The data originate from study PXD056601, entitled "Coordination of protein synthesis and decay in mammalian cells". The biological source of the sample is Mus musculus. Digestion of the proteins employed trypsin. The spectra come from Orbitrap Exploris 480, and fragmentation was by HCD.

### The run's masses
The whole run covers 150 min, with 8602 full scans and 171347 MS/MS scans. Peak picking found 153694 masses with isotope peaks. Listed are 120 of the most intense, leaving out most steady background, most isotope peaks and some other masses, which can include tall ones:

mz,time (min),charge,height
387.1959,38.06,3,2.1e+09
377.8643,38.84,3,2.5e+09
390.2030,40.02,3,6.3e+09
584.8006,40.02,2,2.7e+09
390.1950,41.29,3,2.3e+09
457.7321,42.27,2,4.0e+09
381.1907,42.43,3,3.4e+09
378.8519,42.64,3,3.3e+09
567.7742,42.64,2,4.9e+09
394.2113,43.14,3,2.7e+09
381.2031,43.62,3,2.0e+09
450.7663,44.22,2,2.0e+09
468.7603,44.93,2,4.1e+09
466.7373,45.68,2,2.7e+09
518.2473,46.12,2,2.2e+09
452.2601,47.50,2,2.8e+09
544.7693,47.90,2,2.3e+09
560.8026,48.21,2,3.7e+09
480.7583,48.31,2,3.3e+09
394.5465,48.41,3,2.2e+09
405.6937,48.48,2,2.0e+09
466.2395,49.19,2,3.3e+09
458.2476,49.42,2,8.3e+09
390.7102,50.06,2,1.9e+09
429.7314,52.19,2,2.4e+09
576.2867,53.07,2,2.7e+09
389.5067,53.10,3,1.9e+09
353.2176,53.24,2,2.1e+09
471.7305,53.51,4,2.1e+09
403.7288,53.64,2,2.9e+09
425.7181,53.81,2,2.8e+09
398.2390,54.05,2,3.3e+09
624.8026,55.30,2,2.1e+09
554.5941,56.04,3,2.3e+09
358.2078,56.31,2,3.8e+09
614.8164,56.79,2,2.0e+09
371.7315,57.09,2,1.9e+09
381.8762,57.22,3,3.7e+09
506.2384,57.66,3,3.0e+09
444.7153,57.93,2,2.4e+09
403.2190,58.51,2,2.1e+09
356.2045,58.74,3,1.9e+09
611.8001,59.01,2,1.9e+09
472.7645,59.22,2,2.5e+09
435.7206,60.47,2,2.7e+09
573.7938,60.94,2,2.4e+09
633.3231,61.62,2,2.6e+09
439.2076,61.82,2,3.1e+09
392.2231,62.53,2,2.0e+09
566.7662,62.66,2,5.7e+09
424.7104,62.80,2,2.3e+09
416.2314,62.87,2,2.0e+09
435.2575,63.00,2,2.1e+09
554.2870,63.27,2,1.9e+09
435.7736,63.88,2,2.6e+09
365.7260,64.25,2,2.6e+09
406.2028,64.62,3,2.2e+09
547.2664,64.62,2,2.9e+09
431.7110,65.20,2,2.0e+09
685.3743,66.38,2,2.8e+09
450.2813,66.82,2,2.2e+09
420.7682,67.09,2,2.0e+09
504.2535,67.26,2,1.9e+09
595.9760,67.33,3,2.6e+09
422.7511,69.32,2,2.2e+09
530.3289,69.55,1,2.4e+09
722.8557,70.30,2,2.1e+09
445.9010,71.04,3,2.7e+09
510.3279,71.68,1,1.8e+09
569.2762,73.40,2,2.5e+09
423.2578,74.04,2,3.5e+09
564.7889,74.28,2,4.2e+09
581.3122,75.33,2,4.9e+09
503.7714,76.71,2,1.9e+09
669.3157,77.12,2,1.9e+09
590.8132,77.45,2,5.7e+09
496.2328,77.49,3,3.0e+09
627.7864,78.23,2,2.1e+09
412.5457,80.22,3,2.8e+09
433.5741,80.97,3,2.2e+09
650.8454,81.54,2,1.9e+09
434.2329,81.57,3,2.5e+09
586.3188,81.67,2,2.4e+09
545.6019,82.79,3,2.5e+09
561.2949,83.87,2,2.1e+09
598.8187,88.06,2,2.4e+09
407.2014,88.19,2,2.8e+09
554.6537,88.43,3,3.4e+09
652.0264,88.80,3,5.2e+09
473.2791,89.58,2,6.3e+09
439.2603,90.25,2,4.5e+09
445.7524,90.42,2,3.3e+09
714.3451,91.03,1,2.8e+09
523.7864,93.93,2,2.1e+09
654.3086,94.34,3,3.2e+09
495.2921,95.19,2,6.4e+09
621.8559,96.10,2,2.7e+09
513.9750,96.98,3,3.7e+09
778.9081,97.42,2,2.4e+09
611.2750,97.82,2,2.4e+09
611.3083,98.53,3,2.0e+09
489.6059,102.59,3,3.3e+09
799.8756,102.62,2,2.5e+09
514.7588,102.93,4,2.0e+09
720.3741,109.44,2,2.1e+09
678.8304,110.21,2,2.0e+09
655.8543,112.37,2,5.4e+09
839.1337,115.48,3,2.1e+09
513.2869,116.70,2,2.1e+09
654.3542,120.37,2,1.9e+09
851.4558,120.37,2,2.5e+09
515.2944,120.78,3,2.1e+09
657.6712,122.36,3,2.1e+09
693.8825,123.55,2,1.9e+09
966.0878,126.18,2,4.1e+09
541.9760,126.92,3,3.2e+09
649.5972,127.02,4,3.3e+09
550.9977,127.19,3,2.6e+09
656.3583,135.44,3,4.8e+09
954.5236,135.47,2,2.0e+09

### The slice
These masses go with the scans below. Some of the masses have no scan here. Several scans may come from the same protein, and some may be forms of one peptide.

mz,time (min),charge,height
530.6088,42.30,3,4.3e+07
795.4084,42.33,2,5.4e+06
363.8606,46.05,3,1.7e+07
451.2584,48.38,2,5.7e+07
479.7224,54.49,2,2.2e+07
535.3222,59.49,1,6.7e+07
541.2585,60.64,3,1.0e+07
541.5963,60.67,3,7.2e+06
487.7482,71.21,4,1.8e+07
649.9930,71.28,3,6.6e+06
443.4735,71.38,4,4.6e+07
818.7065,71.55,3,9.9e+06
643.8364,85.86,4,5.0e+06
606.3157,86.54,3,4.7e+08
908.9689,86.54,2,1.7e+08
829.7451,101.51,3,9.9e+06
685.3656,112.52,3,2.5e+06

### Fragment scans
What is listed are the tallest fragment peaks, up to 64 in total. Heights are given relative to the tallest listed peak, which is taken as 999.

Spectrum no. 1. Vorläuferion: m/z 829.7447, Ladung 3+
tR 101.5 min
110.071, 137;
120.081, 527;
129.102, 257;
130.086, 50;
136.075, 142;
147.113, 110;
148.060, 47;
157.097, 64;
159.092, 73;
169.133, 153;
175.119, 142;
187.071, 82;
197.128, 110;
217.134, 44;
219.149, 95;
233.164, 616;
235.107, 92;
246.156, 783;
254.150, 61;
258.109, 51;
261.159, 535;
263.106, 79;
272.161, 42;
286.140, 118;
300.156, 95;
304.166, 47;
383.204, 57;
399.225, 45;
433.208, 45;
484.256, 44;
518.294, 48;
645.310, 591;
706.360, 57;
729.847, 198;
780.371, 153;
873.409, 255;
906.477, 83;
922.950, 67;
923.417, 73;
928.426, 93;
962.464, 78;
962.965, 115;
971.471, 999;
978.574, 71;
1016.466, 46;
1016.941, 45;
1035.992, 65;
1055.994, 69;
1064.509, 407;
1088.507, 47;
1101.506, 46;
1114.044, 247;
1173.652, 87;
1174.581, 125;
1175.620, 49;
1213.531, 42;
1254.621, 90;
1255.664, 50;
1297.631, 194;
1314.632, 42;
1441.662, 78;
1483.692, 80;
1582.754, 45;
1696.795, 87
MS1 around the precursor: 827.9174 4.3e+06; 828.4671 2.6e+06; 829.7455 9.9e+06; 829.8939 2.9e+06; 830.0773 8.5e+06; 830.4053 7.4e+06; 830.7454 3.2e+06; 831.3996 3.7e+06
Marked peaks: 175.119 (y1 +R), 246.156 (y2 +A), 645.310 (y5 +HFD), 928.426 (y8 +PAD), 729.847 (y12²⁺), 780.371 (y13²⁺ +T), 873.409 (y14²⁺ +W), 922.950 (y15²⁺ +V), 971.471 (y16²⁺ +P), 1035.992 (y17²⁺ +E), 1064.509 (y18²⁺ +G), 1114.044 (y19²⁺ +V), 261.159 (b2 +LF), 1441.662 (y12-NH3), 962.464 (y16-H2O²⁺), 962.965 (y16-NH3²⁺), 1055.994 (y18-NH3²⁺), 233.164 (a2), 129.102 (int. VG-CO), 157.097 (int. VG), 169.133 (int. PV-CO), 187.071 (int. GE), 197.128 (int. PV), 286.140 (int. VGE), 304.166 (int. FVG), 383.204 (int. PVW), 433.208 (int. FVGE), 484.256 (int. PVWT), 110.071 (H immonium), 120.081 (F immonium), 136.075 (Y immonium), 159.092 (W immonium)
Match: LFVGEPVWTPYNRPADHFDAR
Confidence: near certain, 99%

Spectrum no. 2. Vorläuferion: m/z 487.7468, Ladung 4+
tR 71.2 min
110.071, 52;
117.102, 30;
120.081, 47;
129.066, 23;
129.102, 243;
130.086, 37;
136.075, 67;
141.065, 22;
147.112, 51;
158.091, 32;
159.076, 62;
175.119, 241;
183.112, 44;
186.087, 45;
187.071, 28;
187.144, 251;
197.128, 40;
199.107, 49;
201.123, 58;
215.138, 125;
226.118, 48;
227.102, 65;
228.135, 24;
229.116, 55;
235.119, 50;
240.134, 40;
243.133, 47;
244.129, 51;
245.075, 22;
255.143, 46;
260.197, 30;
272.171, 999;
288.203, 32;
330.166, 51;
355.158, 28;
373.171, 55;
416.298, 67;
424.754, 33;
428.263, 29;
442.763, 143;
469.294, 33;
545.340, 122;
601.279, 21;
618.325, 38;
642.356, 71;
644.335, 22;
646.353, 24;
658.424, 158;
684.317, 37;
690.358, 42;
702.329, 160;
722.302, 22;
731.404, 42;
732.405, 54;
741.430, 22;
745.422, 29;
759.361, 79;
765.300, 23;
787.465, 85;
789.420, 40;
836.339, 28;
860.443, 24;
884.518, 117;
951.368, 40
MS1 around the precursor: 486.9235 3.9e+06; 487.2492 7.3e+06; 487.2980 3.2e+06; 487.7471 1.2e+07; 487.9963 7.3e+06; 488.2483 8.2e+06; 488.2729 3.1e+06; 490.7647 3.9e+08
Marked peaks: 175.119 (y1 +R), 288.203 (y2 +I), 416.298 (y3 +K), 545.340 (y4 +E), 658.424 (y5 +L), 787.465 (y6 +E), 884.518 (y7 +P), 442.763 (y7²⁺), 229.116 (b2 +LD), 158.091 (y1-NH3), 201.123 (a2), 136.075 (Y immonium)
Match: LDADKYENDPELEKIR
Confidence: near certain, 99%

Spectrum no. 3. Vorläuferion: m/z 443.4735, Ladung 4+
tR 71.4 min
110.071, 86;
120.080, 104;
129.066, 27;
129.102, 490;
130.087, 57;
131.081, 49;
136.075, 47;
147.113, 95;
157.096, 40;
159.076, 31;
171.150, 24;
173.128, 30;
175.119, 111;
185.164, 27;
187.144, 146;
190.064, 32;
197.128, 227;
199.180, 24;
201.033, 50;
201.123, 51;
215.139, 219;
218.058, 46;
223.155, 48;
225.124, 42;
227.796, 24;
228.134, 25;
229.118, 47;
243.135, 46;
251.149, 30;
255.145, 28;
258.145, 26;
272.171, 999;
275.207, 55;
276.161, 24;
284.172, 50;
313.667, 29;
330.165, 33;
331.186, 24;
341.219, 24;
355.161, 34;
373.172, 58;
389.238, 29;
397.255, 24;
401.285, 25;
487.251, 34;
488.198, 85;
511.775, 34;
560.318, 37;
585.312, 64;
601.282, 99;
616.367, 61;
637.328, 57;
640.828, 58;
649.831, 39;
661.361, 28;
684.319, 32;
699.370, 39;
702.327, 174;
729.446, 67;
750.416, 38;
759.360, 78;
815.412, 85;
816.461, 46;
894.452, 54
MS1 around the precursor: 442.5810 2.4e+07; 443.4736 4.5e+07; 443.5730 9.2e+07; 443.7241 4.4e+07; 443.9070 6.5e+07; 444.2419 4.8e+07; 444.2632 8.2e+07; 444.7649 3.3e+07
Marked peaks: 147.113 (y1 +K), 275.207 (y2 +K), 894.452 (y7), 511.775 (y8²⁺ +K), 585.312 (y9²⁺ +F), 649.831 (y10²⁺ +E), 699.370 (y11²⁺ +V), 218.058 (b2 +GC(+57.02)), 129.102 (y1-H2O), 130.087 (y1-NH3), 640.828 (y10-H2O²⁺), 190.064 (a2), 120.080 (F immonium)
Match: GC(+57.02)GVVEFKDEEFVKK
Confidence: very likely, 90%

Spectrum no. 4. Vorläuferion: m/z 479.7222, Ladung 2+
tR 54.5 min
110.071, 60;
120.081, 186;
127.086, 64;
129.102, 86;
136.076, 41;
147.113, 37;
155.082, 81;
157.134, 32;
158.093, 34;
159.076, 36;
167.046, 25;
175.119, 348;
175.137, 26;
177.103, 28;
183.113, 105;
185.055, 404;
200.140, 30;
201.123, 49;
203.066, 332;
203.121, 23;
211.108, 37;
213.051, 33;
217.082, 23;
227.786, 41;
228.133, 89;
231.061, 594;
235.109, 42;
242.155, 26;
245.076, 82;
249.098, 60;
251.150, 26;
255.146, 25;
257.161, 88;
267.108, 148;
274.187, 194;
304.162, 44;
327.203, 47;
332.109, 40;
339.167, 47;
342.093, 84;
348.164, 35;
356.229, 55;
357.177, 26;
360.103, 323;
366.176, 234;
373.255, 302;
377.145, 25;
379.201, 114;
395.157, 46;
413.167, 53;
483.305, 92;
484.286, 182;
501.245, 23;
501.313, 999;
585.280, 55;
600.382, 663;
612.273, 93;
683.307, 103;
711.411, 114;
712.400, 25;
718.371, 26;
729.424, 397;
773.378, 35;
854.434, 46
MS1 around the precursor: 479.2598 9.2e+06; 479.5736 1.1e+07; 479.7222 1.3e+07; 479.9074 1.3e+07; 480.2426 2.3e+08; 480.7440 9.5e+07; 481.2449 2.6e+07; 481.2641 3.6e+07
Marked peaks: nothing assigned
Match: not identified
A peptide near this m/z would explain some peaks: DDEVQVVR (2+), giving 175.119 (y1), 231.061 (b2), 274.187 (y2), 360.103 (b3), 373.255 (y3), 501.313 (y4), 600.382 (y5), 729.424 (y6)

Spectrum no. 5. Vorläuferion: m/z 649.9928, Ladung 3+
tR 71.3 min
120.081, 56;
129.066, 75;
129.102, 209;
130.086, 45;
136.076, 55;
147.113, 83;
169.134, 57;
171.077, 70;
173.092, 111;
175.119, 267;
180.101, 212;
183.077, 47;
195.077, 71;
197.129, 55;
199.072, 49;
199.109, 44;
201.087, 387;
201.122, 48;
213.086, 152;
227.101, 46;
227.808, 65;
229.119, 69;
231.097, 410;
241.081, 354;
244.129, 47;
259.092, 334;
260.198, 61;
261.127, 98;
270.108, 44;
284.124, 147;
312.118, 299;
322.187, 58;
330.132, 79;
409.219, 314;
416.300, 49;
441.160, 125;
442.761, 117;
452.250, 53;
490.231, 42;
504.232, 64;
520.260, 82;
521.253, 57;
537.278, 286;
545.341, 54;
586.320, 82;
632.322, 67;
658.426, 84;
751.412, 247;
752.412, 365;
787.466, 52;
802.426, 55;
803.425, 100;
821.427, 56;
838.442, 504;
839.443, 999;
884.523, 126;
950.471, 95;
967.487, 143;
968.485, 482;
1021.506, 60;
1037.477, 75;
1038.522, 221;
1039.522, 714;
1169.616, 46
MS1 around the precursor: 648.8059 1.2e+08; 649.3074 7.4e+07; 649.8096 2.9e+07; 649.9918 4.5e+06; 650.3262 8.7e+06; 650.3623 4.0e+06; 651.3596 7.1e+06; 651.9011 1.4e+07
The same neutral mass as scan 2, in a different charge state and at about the same time. Shared peaks include that scan's b2, y1, y3, y4, y5, y6, y7 and y7²⁺.
Marked peaks: 175.119 (y1 +R), 416.300 (y3 +KI), 545.341 (y4 +E), 658.426 (y5 +L), 787.466 (y6 +E), 884.523 (y7 +P), 442.761 (y7²⁺), 229.119 (b2 +LD), 201.122 (a2), 136.076 (Y immonium)
Match: LDADKYENDPELEKIR
Confidence: very likely, 90%
Probably co-isolated: EEAESTLQSFR (2+), giving 259.092 (b2), 322.187 (y2), 330.132 (b3), 409.219 (y3), 537.278 (y4), 751.412 (y6), 838.442 (y7), 967.487 (y8), 1038.522 (y9)

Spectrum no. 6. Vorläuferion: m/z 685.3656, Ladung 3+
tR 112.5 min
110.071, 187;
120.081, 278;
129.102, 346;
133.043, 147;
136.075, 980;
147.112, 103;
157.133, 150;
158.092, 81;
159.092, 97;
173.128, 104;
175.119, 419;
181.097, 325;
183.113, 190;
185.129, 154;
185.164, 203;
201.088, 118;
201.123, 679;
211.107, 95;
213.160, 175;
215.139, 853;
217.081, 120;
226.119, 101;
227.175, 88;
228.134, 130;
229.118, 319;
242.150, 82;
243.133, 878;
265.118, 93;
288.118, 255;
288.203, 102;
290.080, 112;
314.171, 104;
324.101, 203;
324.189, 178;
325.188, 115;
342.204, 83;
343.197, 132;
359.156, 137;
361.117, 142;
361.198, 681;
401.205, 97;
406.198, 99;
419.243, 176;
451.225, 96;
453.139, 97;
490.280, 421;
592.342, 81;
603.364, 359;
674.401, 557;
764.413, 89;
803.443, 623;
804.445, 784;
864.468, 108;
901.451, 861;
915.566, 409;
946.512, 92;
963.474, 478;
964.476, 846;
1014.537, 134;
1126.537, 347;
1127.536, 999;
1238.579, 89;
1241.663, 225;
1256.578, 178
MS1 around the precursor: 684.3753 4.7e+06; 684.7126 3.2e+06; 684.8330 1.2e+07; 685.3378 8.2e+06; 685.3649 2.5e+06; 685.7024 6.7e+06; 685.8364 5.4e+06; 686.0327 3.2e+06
Marked peaks: 175.119 (y1 +R), 361.198 (y2 +W), 901.451 (y7), 451.225 (y7²⁺), 1014.537 (y8 +I), 1241.663 (y10 +LN), 229.118 (b2 +EV), 342.204 (b3 +L), 158.092 (y1-NH3), 211.107 (b2-H2O), 324.189 (b3-H2O), 201.123 (a2), 288.118 (int. ASE), 314.171 (int. EAI), 325.188 (int. NIP), 359.156 (int. ASEA), 401.205 (int. LASE), 159.092 (W immonium)
Match: EVLASEAILNIPEKADWR
Confidence: very likely, 90%

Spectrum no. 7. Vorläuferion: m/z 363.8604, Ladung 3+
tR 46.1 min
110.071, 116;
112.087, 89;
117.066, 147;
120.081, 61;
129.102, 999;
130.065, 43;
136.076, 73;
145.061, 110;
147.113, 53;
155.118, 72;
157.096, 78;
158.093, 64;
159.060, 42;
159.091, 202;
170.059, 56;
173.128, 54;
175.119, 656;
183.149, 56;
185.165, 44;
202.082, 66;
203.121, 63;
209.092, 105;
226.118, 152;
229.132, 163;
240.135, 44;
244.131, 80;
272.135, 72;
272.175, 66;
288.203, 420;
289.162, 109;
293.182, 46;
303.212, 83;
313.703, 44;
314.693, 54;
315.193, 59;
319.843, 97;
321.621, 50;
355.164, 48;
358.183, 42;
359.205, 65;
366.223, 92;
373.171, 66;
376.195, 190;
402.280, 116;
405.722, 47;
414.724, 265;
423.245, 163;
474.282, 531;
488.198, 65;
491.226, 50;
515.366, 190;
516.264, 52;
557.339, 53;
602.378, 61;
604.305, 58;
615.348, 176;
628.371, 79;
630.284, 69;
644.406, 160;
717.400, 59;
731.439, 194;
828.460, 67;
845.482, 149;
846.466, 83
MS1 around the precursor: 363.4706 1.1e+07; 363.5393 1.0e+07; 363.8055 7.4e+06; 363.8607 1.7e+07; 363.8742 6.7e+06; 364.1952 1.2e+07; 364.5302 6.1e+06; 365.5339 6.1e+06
Marked peaks: 175.119 (y1 +R), 288.203 (y2 +I), 474.282 (y3 +W), 602.378 (y4 +K), 717.400 (y5 +D), 359.205 (y5²⁺), 244.131 (b2 +DK), 373.171 (b3 +E), 488.198 (b4 +D), 158.093 (y1-NH3), 229.132 (y3-NH3²⁺), 293.182 (y4-NH3²⁺), 414.724 (y6-H2O²⁺), 226.118 (b2-H2O), 355.164 (b3-H2O), 358.183 (precursor-NH3³⁺), 112.087 (R-NH3 immonium), 159.091 (W immonium)
Match: DKEDKWIR
Confidence: near certain, 98%
Probably co-isolated: SGVNSELVKR (3+), giving 145.061 (b2), 303.212 (y2), 402.280 (y3), 515.366 (y4), 644.406 (y5), 731.439 (y6), 845.482 (y7)

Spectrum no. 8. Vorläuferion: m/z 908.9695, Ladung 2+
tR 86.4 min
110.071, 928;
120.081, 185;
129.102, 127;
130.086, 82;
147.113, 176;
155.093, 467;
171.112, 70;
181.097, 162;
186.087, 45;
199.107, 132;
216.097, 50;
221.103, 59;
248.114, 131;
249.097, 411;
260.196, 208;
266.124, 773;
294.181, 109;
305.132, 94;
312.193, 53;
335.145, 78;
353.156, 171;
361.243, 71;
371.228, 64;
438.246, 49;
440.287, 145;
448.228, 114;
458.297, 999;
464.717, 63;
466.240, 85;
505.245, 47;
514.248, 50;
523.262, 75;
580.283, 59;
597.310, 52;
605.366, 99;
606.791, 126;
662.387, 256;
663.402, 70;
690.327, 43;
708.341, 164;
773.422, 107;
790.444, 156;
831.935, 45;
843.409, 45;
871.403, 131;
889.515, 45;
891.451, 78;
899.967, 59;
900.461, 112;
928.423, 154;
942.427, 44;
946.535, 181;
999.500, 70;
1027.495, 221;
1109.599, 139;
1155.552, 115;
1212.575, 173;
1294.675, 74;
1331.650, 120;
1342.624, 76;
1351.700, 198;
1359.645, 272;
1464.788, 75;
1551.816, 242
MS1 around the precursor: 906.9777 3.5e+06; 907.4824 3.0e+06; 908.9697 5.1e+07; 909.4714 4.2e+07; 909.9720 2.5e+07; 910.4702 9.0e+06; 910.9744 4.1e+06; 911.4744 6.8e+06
Marked peaks: 147.113 (y1 +K), 260.196 (y2 +I), 361.243 (y3 +T), 458.297 (y4 +P), 605.366 (y5 +F), 662.387 (y6 +G), 790.444 (y7 +Q), 889.515 (y8 +V), 946.535 (y9 +G), 1109.599 (y10 +Y), 1294.675 (y12 +GQ), 1351.700 (y13 +G), 1464.788 (y14 +L), 1551.816 (y15 +S), 266.124 (b2 +HQ), 353.156 (b3 +S), 466.240 (b4 +L), 523.262 (b5 +G), 580.283 (b6 +G), 708.341 (b7 +Q), 871.403 (b8 +Y), 928.423 (b9 +G), 464.717 (b9²⁺), 1027.495 (b10 +V), 514.248 (b10²⁺), 1155.552 (b11 +Q), 1212.575 (b12 +G), 606.791 (b12²⁺), 1359.645 (b13 +F), 129.102 (y1-H2O), 130.086 (y1-NH3), 440.287 (y4-H2O), 773.422 (y7-NH3), 248.114 (b2-H2O), 249.097 (b2-NH3), 335.145 (b3-H2O), 448.228 (b4-H2O), 690.327 (b7-H2O), 1342.624 (b13-NH3), 438.246 (a4), 843.409 (a8), 999.500 (a10), 1331.650 (a13), 899.967 (precursor-H2O²⁺), 900.461 (precursor-NH3²⁺), 171.112 (int. LG), 181.097 (int. PT-H2O), 186.087 (int. GQ), 199.107 (int. PT), 216.097 (int. QS), 294.181 (int. PTI-H2O), 312.193 (int. PTI), 110.071 (H immonium), 120.081 (F immonium)
Match: HQSLGGQYGVQGFPTIK
Confidence: near certain, 99%

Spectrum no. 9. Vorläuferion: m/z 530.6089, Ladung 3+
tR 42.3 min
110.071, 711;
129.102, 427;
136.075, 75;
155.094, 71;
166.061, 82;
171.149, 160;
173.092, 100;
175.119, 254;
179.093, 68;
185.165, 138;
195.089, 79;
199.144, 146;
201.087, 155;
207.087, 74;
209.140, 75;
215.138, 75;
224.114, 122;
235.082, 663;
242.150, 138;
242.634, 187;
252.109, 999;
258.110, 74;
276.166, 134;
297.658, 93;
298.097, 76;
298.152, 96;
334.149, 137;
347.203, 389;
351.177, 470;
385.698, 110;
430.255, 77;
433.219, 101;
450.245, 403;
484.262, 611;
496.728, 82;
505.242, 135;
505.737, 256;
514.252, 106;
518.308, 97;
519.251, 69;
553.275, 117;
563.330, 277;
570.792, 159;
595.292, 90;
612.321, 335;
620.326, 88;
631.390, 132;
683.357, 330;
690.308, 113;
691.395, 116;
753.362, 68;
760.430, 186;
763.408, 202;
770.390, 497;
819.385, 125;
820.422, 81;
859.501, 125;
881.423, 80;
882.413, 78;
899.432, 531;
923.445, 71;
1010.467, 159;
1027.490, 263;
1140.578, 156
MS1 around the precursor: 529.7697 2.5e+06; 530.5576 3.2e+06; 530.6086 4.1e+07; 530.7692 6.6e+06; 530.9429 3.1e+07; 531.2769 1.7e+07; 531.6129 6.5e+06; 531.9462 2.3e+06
Marked peaks: 175.119 (y1 +R), 276.166 (y2 +T), 347.203 (y3 +A), 484.262 (y4 +H), 242.634 (y4²⁺), 612.321 (y5 +Q), 683.357 (y6 +A), 770.390 (y7 +S), 385.698 (y7²⁺), 899.432 (y8 +E), 1027.490 (y9 +Q), 514.252 (y9²⁺), 1140.578 (y10 +L), 570.792 (y10²⁺), 620.326 (y11²⁺ +V), 252.109 (b2 +NH), 351.177 (b3 +V), 450.245 (b4 +V), 563.330 (b5 +L), 691.395 (b6 +Q), 595.292 (y5-NH3), 297.658 (y5-H2O²⁺), 298.152 (y5-NH3²⁺), 753.362 (y7-NH3), 881.423 (y8-H2O), 882.413 (y8-NH3), 1010.467 (y9-NH3), 505.242 (y9-H2O²⁺), 505.737 (y9-NH3²⁺), 235.082 (b2-NH3), 334.149 (b3-NH3), 433.219 (b4-NH3), 224.114 (a2), 171.149 (int. VV-CO), 173.092 (int. AT), 199.144 (int. VV), 242.150 (int. LQ), 258.110 (int. QE), 110.071 (H immonium)
Match: NHVVLQESAQHATR
Confidence: near certain, 99%

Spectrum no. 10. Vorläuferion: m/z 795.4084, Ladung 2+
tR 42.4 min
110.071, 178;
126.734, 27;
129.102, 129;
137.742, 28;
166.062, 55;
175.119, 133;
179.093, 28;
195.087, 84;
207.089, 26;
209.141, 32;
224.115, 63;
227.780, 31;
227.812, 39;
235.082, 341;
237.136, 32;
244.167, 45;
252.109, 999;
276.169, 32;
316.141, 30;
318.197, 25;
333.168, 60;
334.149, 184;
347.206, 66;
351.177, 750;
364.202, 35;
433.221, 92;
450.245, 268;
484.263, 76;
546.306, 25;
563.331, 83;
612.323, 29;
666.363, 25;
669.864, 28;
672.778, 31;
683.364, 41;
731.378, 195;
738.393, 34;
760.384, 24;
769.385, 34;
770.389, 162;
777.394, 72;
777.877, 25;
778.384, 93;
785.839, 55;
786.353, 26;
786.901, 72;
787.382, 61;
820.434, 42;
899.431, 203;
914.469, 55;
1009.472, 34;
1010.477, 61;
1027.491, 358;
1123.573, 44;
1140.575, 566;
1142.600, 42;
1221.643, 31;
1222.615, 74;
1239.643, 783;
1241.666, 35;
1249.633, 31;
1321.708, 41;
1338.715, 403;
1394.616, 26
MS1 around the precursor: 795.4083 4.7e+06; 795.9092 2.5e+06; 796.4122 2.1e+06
The same neutral mass as scan 9, at another charge and at about the same time. Recurring here: scan 9's y3, y4, y5, y6, y7, y8, y9 and y10.
Marked peaks: 175.119 (y1 +R), 276.169 (y2 +T), 347.206 (y3 +A), 484.263 (y4 +H), 612.323 (y5 +Q), 683.364 (y6 +A), 770.389 (y7 +S), 899.431 (y8 +E), 1027.491 (y9 +Q), 1140.575 (y10 +L), 1239.643 (y11 +V), 1338.715 (y12 +V), 669.864 (y12²⁺), 738.393 (y13²⁺ +H), 252.109 (b2 +NH), 351.177 (b3 +V), 450.245 (b4 +V), 563.331 (b5 +L), 820.434 (b7 +QE), 1009.472 (y9-H2O), 1010.477 (y9-NH3), 1221.643 (y11-H2O), 1222.615 (y11-NH3), 235.082 (b2-NH3), 333.168 (b3-H2O), 334.149 (b3-NH3), 433.221 (b4-NH3), 546.306 (b5-NH3), 224.115 (a2), 786.901 (precursor-NH3²⁺), 209.141 (int. HV-CO), 237.136 (int. HV), 110.071 (H immonium)
Match: NHVVLQESAQHATR
Confidence: near certain, 99%

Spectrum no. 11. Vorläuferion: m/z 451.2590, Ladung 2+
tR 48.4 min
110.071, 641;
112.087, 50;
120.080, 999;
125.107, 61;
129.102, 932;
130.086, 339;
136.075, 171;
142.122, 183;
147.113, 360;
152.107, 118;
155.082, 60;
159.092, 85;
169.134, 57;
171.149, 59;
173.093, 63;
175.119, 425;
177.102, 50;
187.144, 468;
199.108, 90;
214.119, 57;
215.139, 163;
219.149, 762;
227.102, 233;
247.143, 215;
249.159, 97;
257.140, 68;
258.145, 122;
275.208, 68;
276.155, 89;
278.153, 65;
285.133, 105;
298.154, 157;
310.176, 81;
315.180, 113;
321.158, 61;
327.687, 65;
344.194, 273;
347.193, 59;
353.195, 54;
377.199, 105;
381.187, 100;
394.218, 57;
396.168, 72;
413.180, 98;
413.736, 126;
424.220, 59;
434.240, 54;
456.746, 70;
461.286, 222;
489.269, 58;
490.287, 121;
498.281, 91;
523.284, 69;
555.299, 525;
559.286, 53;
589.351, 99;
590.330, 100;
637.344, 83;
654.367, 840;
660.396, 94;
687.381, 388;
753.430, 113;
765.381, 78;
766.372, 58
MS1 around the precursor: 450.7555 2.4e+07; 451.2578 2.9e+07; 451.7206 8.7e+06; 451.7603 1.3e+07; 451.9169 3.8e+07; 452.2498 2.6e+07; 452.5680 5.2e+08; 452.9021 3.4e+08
Marked peaks: 147.113 (y1 +K), 275.208 (y2 +K), 461.286 (y3 +W), 590.330 (y4 +E), 687.381 (y5 +P), 344.194 (y5²⁺), 215.139 (b2 +LT), 129.102 (y1-H2O), 130.086 (y1-NH3), 187.144 (a2), 413.180 (int. PEW), 159.092 (W immonium)
Match: LTPEWKK
Confidence: very likely, 90%

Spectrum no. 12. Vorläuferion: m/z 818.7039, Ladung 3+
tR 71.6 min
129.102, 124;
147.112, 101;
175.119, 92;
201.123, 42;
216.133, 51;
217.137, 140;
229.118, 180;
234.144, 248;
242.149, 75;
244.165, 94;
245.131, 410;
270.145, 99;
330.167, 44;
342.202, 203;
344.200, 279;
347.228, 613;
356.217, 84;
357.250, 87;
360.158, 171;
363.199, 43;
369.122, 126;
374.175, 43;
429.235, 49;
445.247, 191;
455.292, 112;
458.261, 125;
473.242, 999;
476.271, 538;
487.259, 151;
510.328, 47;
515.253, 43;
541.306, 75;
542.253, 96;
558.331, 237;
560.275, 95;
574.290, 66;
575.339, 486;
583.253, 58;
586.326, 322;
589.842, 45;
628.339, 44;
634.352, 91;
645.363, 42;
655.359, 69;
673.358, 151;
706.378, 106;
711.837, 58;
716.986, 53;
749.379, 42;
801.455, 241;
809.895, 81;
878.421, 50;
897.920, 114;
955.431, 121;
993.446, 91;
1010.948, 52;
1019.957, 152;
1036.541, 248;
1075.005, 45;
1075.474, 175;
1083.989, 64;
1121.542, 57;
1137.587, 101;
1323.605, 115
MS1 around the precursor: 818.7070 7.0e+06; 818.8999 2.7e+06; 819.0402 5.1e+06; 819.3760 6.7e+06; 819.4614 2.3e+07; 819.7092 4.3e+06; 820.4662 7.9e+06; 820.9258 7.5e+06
Marked peaks: 175.119 (y1 +R), 363.199 (y3 +ST), 634.352 (y6 +SLA), 749.379 (y7 +D), 878.421 (y8 +E), 993.446 (y9 +D), 1121.542 (y10 +K), 1323.605 (y12 +SD), 711.837 (y13²⁺ +V), 897.920 (y17²⁺), 955.431 (y18²⁺ +D), 1019.957 (y19²⁺ +E), 1083.989 (y20²⁺ +Q), 1010.948 (b19²⁺), 1075.474 (y20-NH3²⁺), 270.145 (b3-H2O)
Match: SSIQEDGVSEVSDKDEDSLASTR
Confidence: very likely, 90%

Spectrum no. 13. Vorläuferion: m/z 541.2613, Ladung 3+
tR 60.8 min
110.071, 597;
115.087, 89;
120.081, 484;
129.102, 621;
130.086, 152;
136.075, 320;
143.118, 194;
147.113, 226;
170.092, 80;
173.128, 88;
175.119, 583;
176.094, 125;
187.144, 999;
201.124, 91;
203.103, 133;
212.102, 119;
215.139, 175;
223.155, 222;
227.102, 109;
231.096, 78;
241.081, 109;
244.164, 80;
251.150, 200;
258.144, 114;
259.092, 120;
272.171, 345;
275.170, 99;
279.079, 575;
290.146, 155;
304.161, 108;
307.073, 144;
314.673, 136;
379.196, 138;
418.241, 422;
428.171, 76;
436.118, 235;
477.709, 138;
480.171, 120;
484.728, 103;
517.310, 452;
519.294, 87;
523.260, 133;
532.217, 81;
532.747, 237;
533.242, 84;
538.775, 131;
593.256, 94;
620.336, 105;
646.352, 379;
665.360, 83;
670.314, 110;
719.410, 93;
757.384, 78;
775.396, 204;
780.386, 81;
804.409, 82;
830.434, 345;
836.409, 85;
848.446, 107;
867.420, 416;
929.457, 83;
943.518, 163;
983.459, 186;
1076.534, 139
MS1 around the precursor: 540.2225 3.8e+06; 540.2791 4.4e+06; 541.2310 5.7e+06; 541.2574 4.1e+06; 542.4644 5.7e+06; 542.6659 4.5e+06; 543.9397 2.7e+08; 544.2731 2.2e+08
Marked peaks: 175.119 (y1 +R), 519.294 (y4 +SEK), 620.336 (y5 +T), 719.410 (y6 +V), 848.446 (y7 +E), 1076.534 (y9 +PM), 538.775 (y9²⁺), 231.096 (b2 +TE), 830.434 (y7-H2O), 203.103 (a2)
Match: TEDVTPMEVTSEKR
Confidence: very likely, 90%

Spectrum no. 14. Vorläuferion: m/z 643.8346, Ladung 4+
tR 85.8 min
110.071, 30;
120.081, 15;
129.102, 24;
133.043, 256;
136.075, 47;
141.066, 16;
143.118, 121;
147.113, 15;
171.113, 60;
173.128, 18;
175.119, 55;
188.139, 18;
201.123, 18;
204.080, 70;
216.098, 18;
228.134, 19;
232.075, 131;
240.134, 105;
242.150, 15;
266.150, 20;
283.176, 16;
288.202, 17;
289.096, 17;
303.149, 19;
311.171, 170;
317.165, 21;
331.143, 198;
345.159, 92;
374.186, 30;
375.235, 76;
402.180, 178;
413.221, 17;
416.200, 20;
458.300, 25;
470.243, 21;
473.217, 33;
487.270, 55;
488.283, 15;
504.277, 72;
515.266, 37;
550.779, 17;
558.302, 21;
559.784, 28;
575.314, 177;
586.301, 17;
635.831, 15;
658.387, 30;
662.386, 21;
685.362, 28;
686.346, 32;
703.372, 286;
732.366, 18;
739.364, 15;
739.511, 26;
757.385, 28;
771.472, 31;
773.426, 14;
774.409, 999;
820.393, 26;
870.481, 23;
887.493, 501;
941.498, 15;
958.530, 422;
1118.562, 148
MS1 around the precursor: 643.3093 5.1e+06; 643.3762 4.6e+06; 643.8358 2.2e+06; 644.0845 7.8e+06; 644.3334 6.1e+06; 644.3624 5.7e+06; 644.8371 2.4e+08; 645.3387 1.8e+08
Marked peaks: 147.113 (y1 +K), 458.300 (y4 +PTI), 662.386 (y6 +GF), 228.134 (b3 +VGA), 732.366 (b15²⁺), 773.426 (y7-NH3), 739.364 (b8-NH3), 129.102 (a2), 110.071 (H immonium), 120.081 (F immonium), 136.075 (Y immonium)
Match: VGAVN(+0.98)ADKHQSLGGQYGVQGFPTIK
Confidence: long shot, 25%
Other candidates: VGAVNADKHQSLGGQ(+0.98)YGVQGFPTIK (long shot, 15%); VGAVNADKHQ(+0.98)SLGGQYGVQGFPTIK (long shot, 10%)
Too few site-determining ions to place the modification firmly.

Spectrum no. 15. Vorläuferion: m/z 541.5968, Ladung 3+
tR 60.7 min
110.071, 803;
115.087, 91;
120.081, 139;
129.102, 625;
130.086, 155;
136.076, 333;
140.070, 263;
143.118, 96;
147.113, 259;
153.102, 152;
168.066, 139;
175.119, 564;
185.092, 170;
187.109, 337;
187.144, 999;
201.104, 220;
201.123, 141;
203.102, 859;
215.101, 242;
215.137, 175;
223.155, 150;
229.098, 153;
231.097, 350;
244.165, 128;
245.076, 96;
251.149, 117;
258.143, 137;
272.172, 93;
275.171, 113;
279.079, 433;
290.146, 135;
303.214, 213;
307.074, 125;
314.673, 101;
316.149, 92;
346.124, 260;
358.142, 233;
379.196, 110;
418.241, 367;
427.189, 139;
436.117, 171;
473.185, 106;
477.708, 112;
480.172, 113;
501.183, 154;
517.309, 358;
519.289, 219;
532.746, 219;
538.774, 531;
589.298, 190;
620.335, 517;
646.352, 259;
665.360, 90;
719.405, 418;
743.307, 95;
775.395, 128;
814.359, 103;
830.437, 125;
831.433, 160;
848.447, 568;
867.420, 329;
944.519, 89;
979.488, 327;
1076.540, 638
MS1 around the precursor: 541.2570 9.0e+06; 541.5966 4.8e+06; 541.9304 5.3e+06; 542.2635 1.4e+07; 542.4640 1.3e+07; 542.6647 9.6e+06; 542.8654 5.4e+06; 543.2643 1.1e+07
Marked peaks: 175.119 (y1 +R), 303.214 (y2 +K), 519.289 (y4 +SE), 620.335 (y5 +T), 719.405 (y6 +V), 848.447 (y7 +E), 979.488 (y8 +M), 1076.540 (y9 +P), 538.774 (y9²⁺), 589.298 (y10²⁺ +T), 231.097 (b2 +TE), 346.124 (b3 +D), 830.437 (y7-H2O), 203.102 (a2), 316.149 (int. DVT), 358.142 (int. PME), 831.433 (y7-H2O+i)
Match: TEDVTPMEVTSEKR with an M+1 precursor
Confidence: near certain, 99%

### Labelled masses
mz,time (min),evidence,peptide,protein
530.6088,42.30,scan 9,NHVVLQESAQHATR,Cwf19l1
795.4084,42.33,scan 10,NHVVLQESAQHATR,Cwf19l1
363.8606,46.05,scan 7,DKEDKWIR,Adi1
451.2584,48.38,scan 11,LTPEWKK,Pdia6
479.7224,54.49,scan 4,not assigned,-
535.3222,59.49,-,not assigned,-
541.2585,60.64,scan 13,TEDVTPMEVTSEKR,Nfat5
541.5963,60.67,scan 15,TEDVTPMEVTSEKR with an M+1 precursor,Nfat5
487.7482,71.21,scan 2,LDADKYENDPELEKIR,Adi1
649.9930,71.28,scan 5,LDADKYENDPELEKIR,Adi1
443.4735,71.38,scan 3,GC(+57.02)GVVEFKDEEFVKK,Myef2
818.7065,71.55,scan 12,SSIQEDGVSEVSDKDEDSLASTR,Trmt10c
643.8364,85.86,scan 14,VGAVN(+0.98)ADKHQSLGGQYGVQGFPTIK (only a guess),"Pdia6, if the peptide is right"
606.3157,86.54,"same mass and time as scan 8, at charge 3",HQSLGGQYGVQGFPTIK,Pdia6
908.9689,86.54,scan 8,HQSLGGQYGVQGFPTIK,Pdia6
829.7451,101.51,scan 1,LFVGEPVWTPYNRPADHFDAR,Adi1
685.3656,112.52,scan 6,EVLASEAILNIPEKADWR,Cwf19l1

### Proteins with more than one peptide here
- Scans 1, 2, 5 and 7: 3 peptides of Acireductone dioxygenase (Adi1, Q99JT9). These scans cover residues 41-56, 109-116 and 148-168 of its 179 residues.
- Scans 6, 9 and 10: 2 peptides of CWF19-like protein 1 (Cwf19l1, Q8CI33). These scans cover residues 209-222 and 491-508 of its 537 residues.
- Scans 8 and 11: 2 peptides of Protein disulfide-isomerase A6 (Pdia6, Q922R8). These scans cover residues 61-67 and 86-102 of its 440 residues. Scan 14 may belong here too.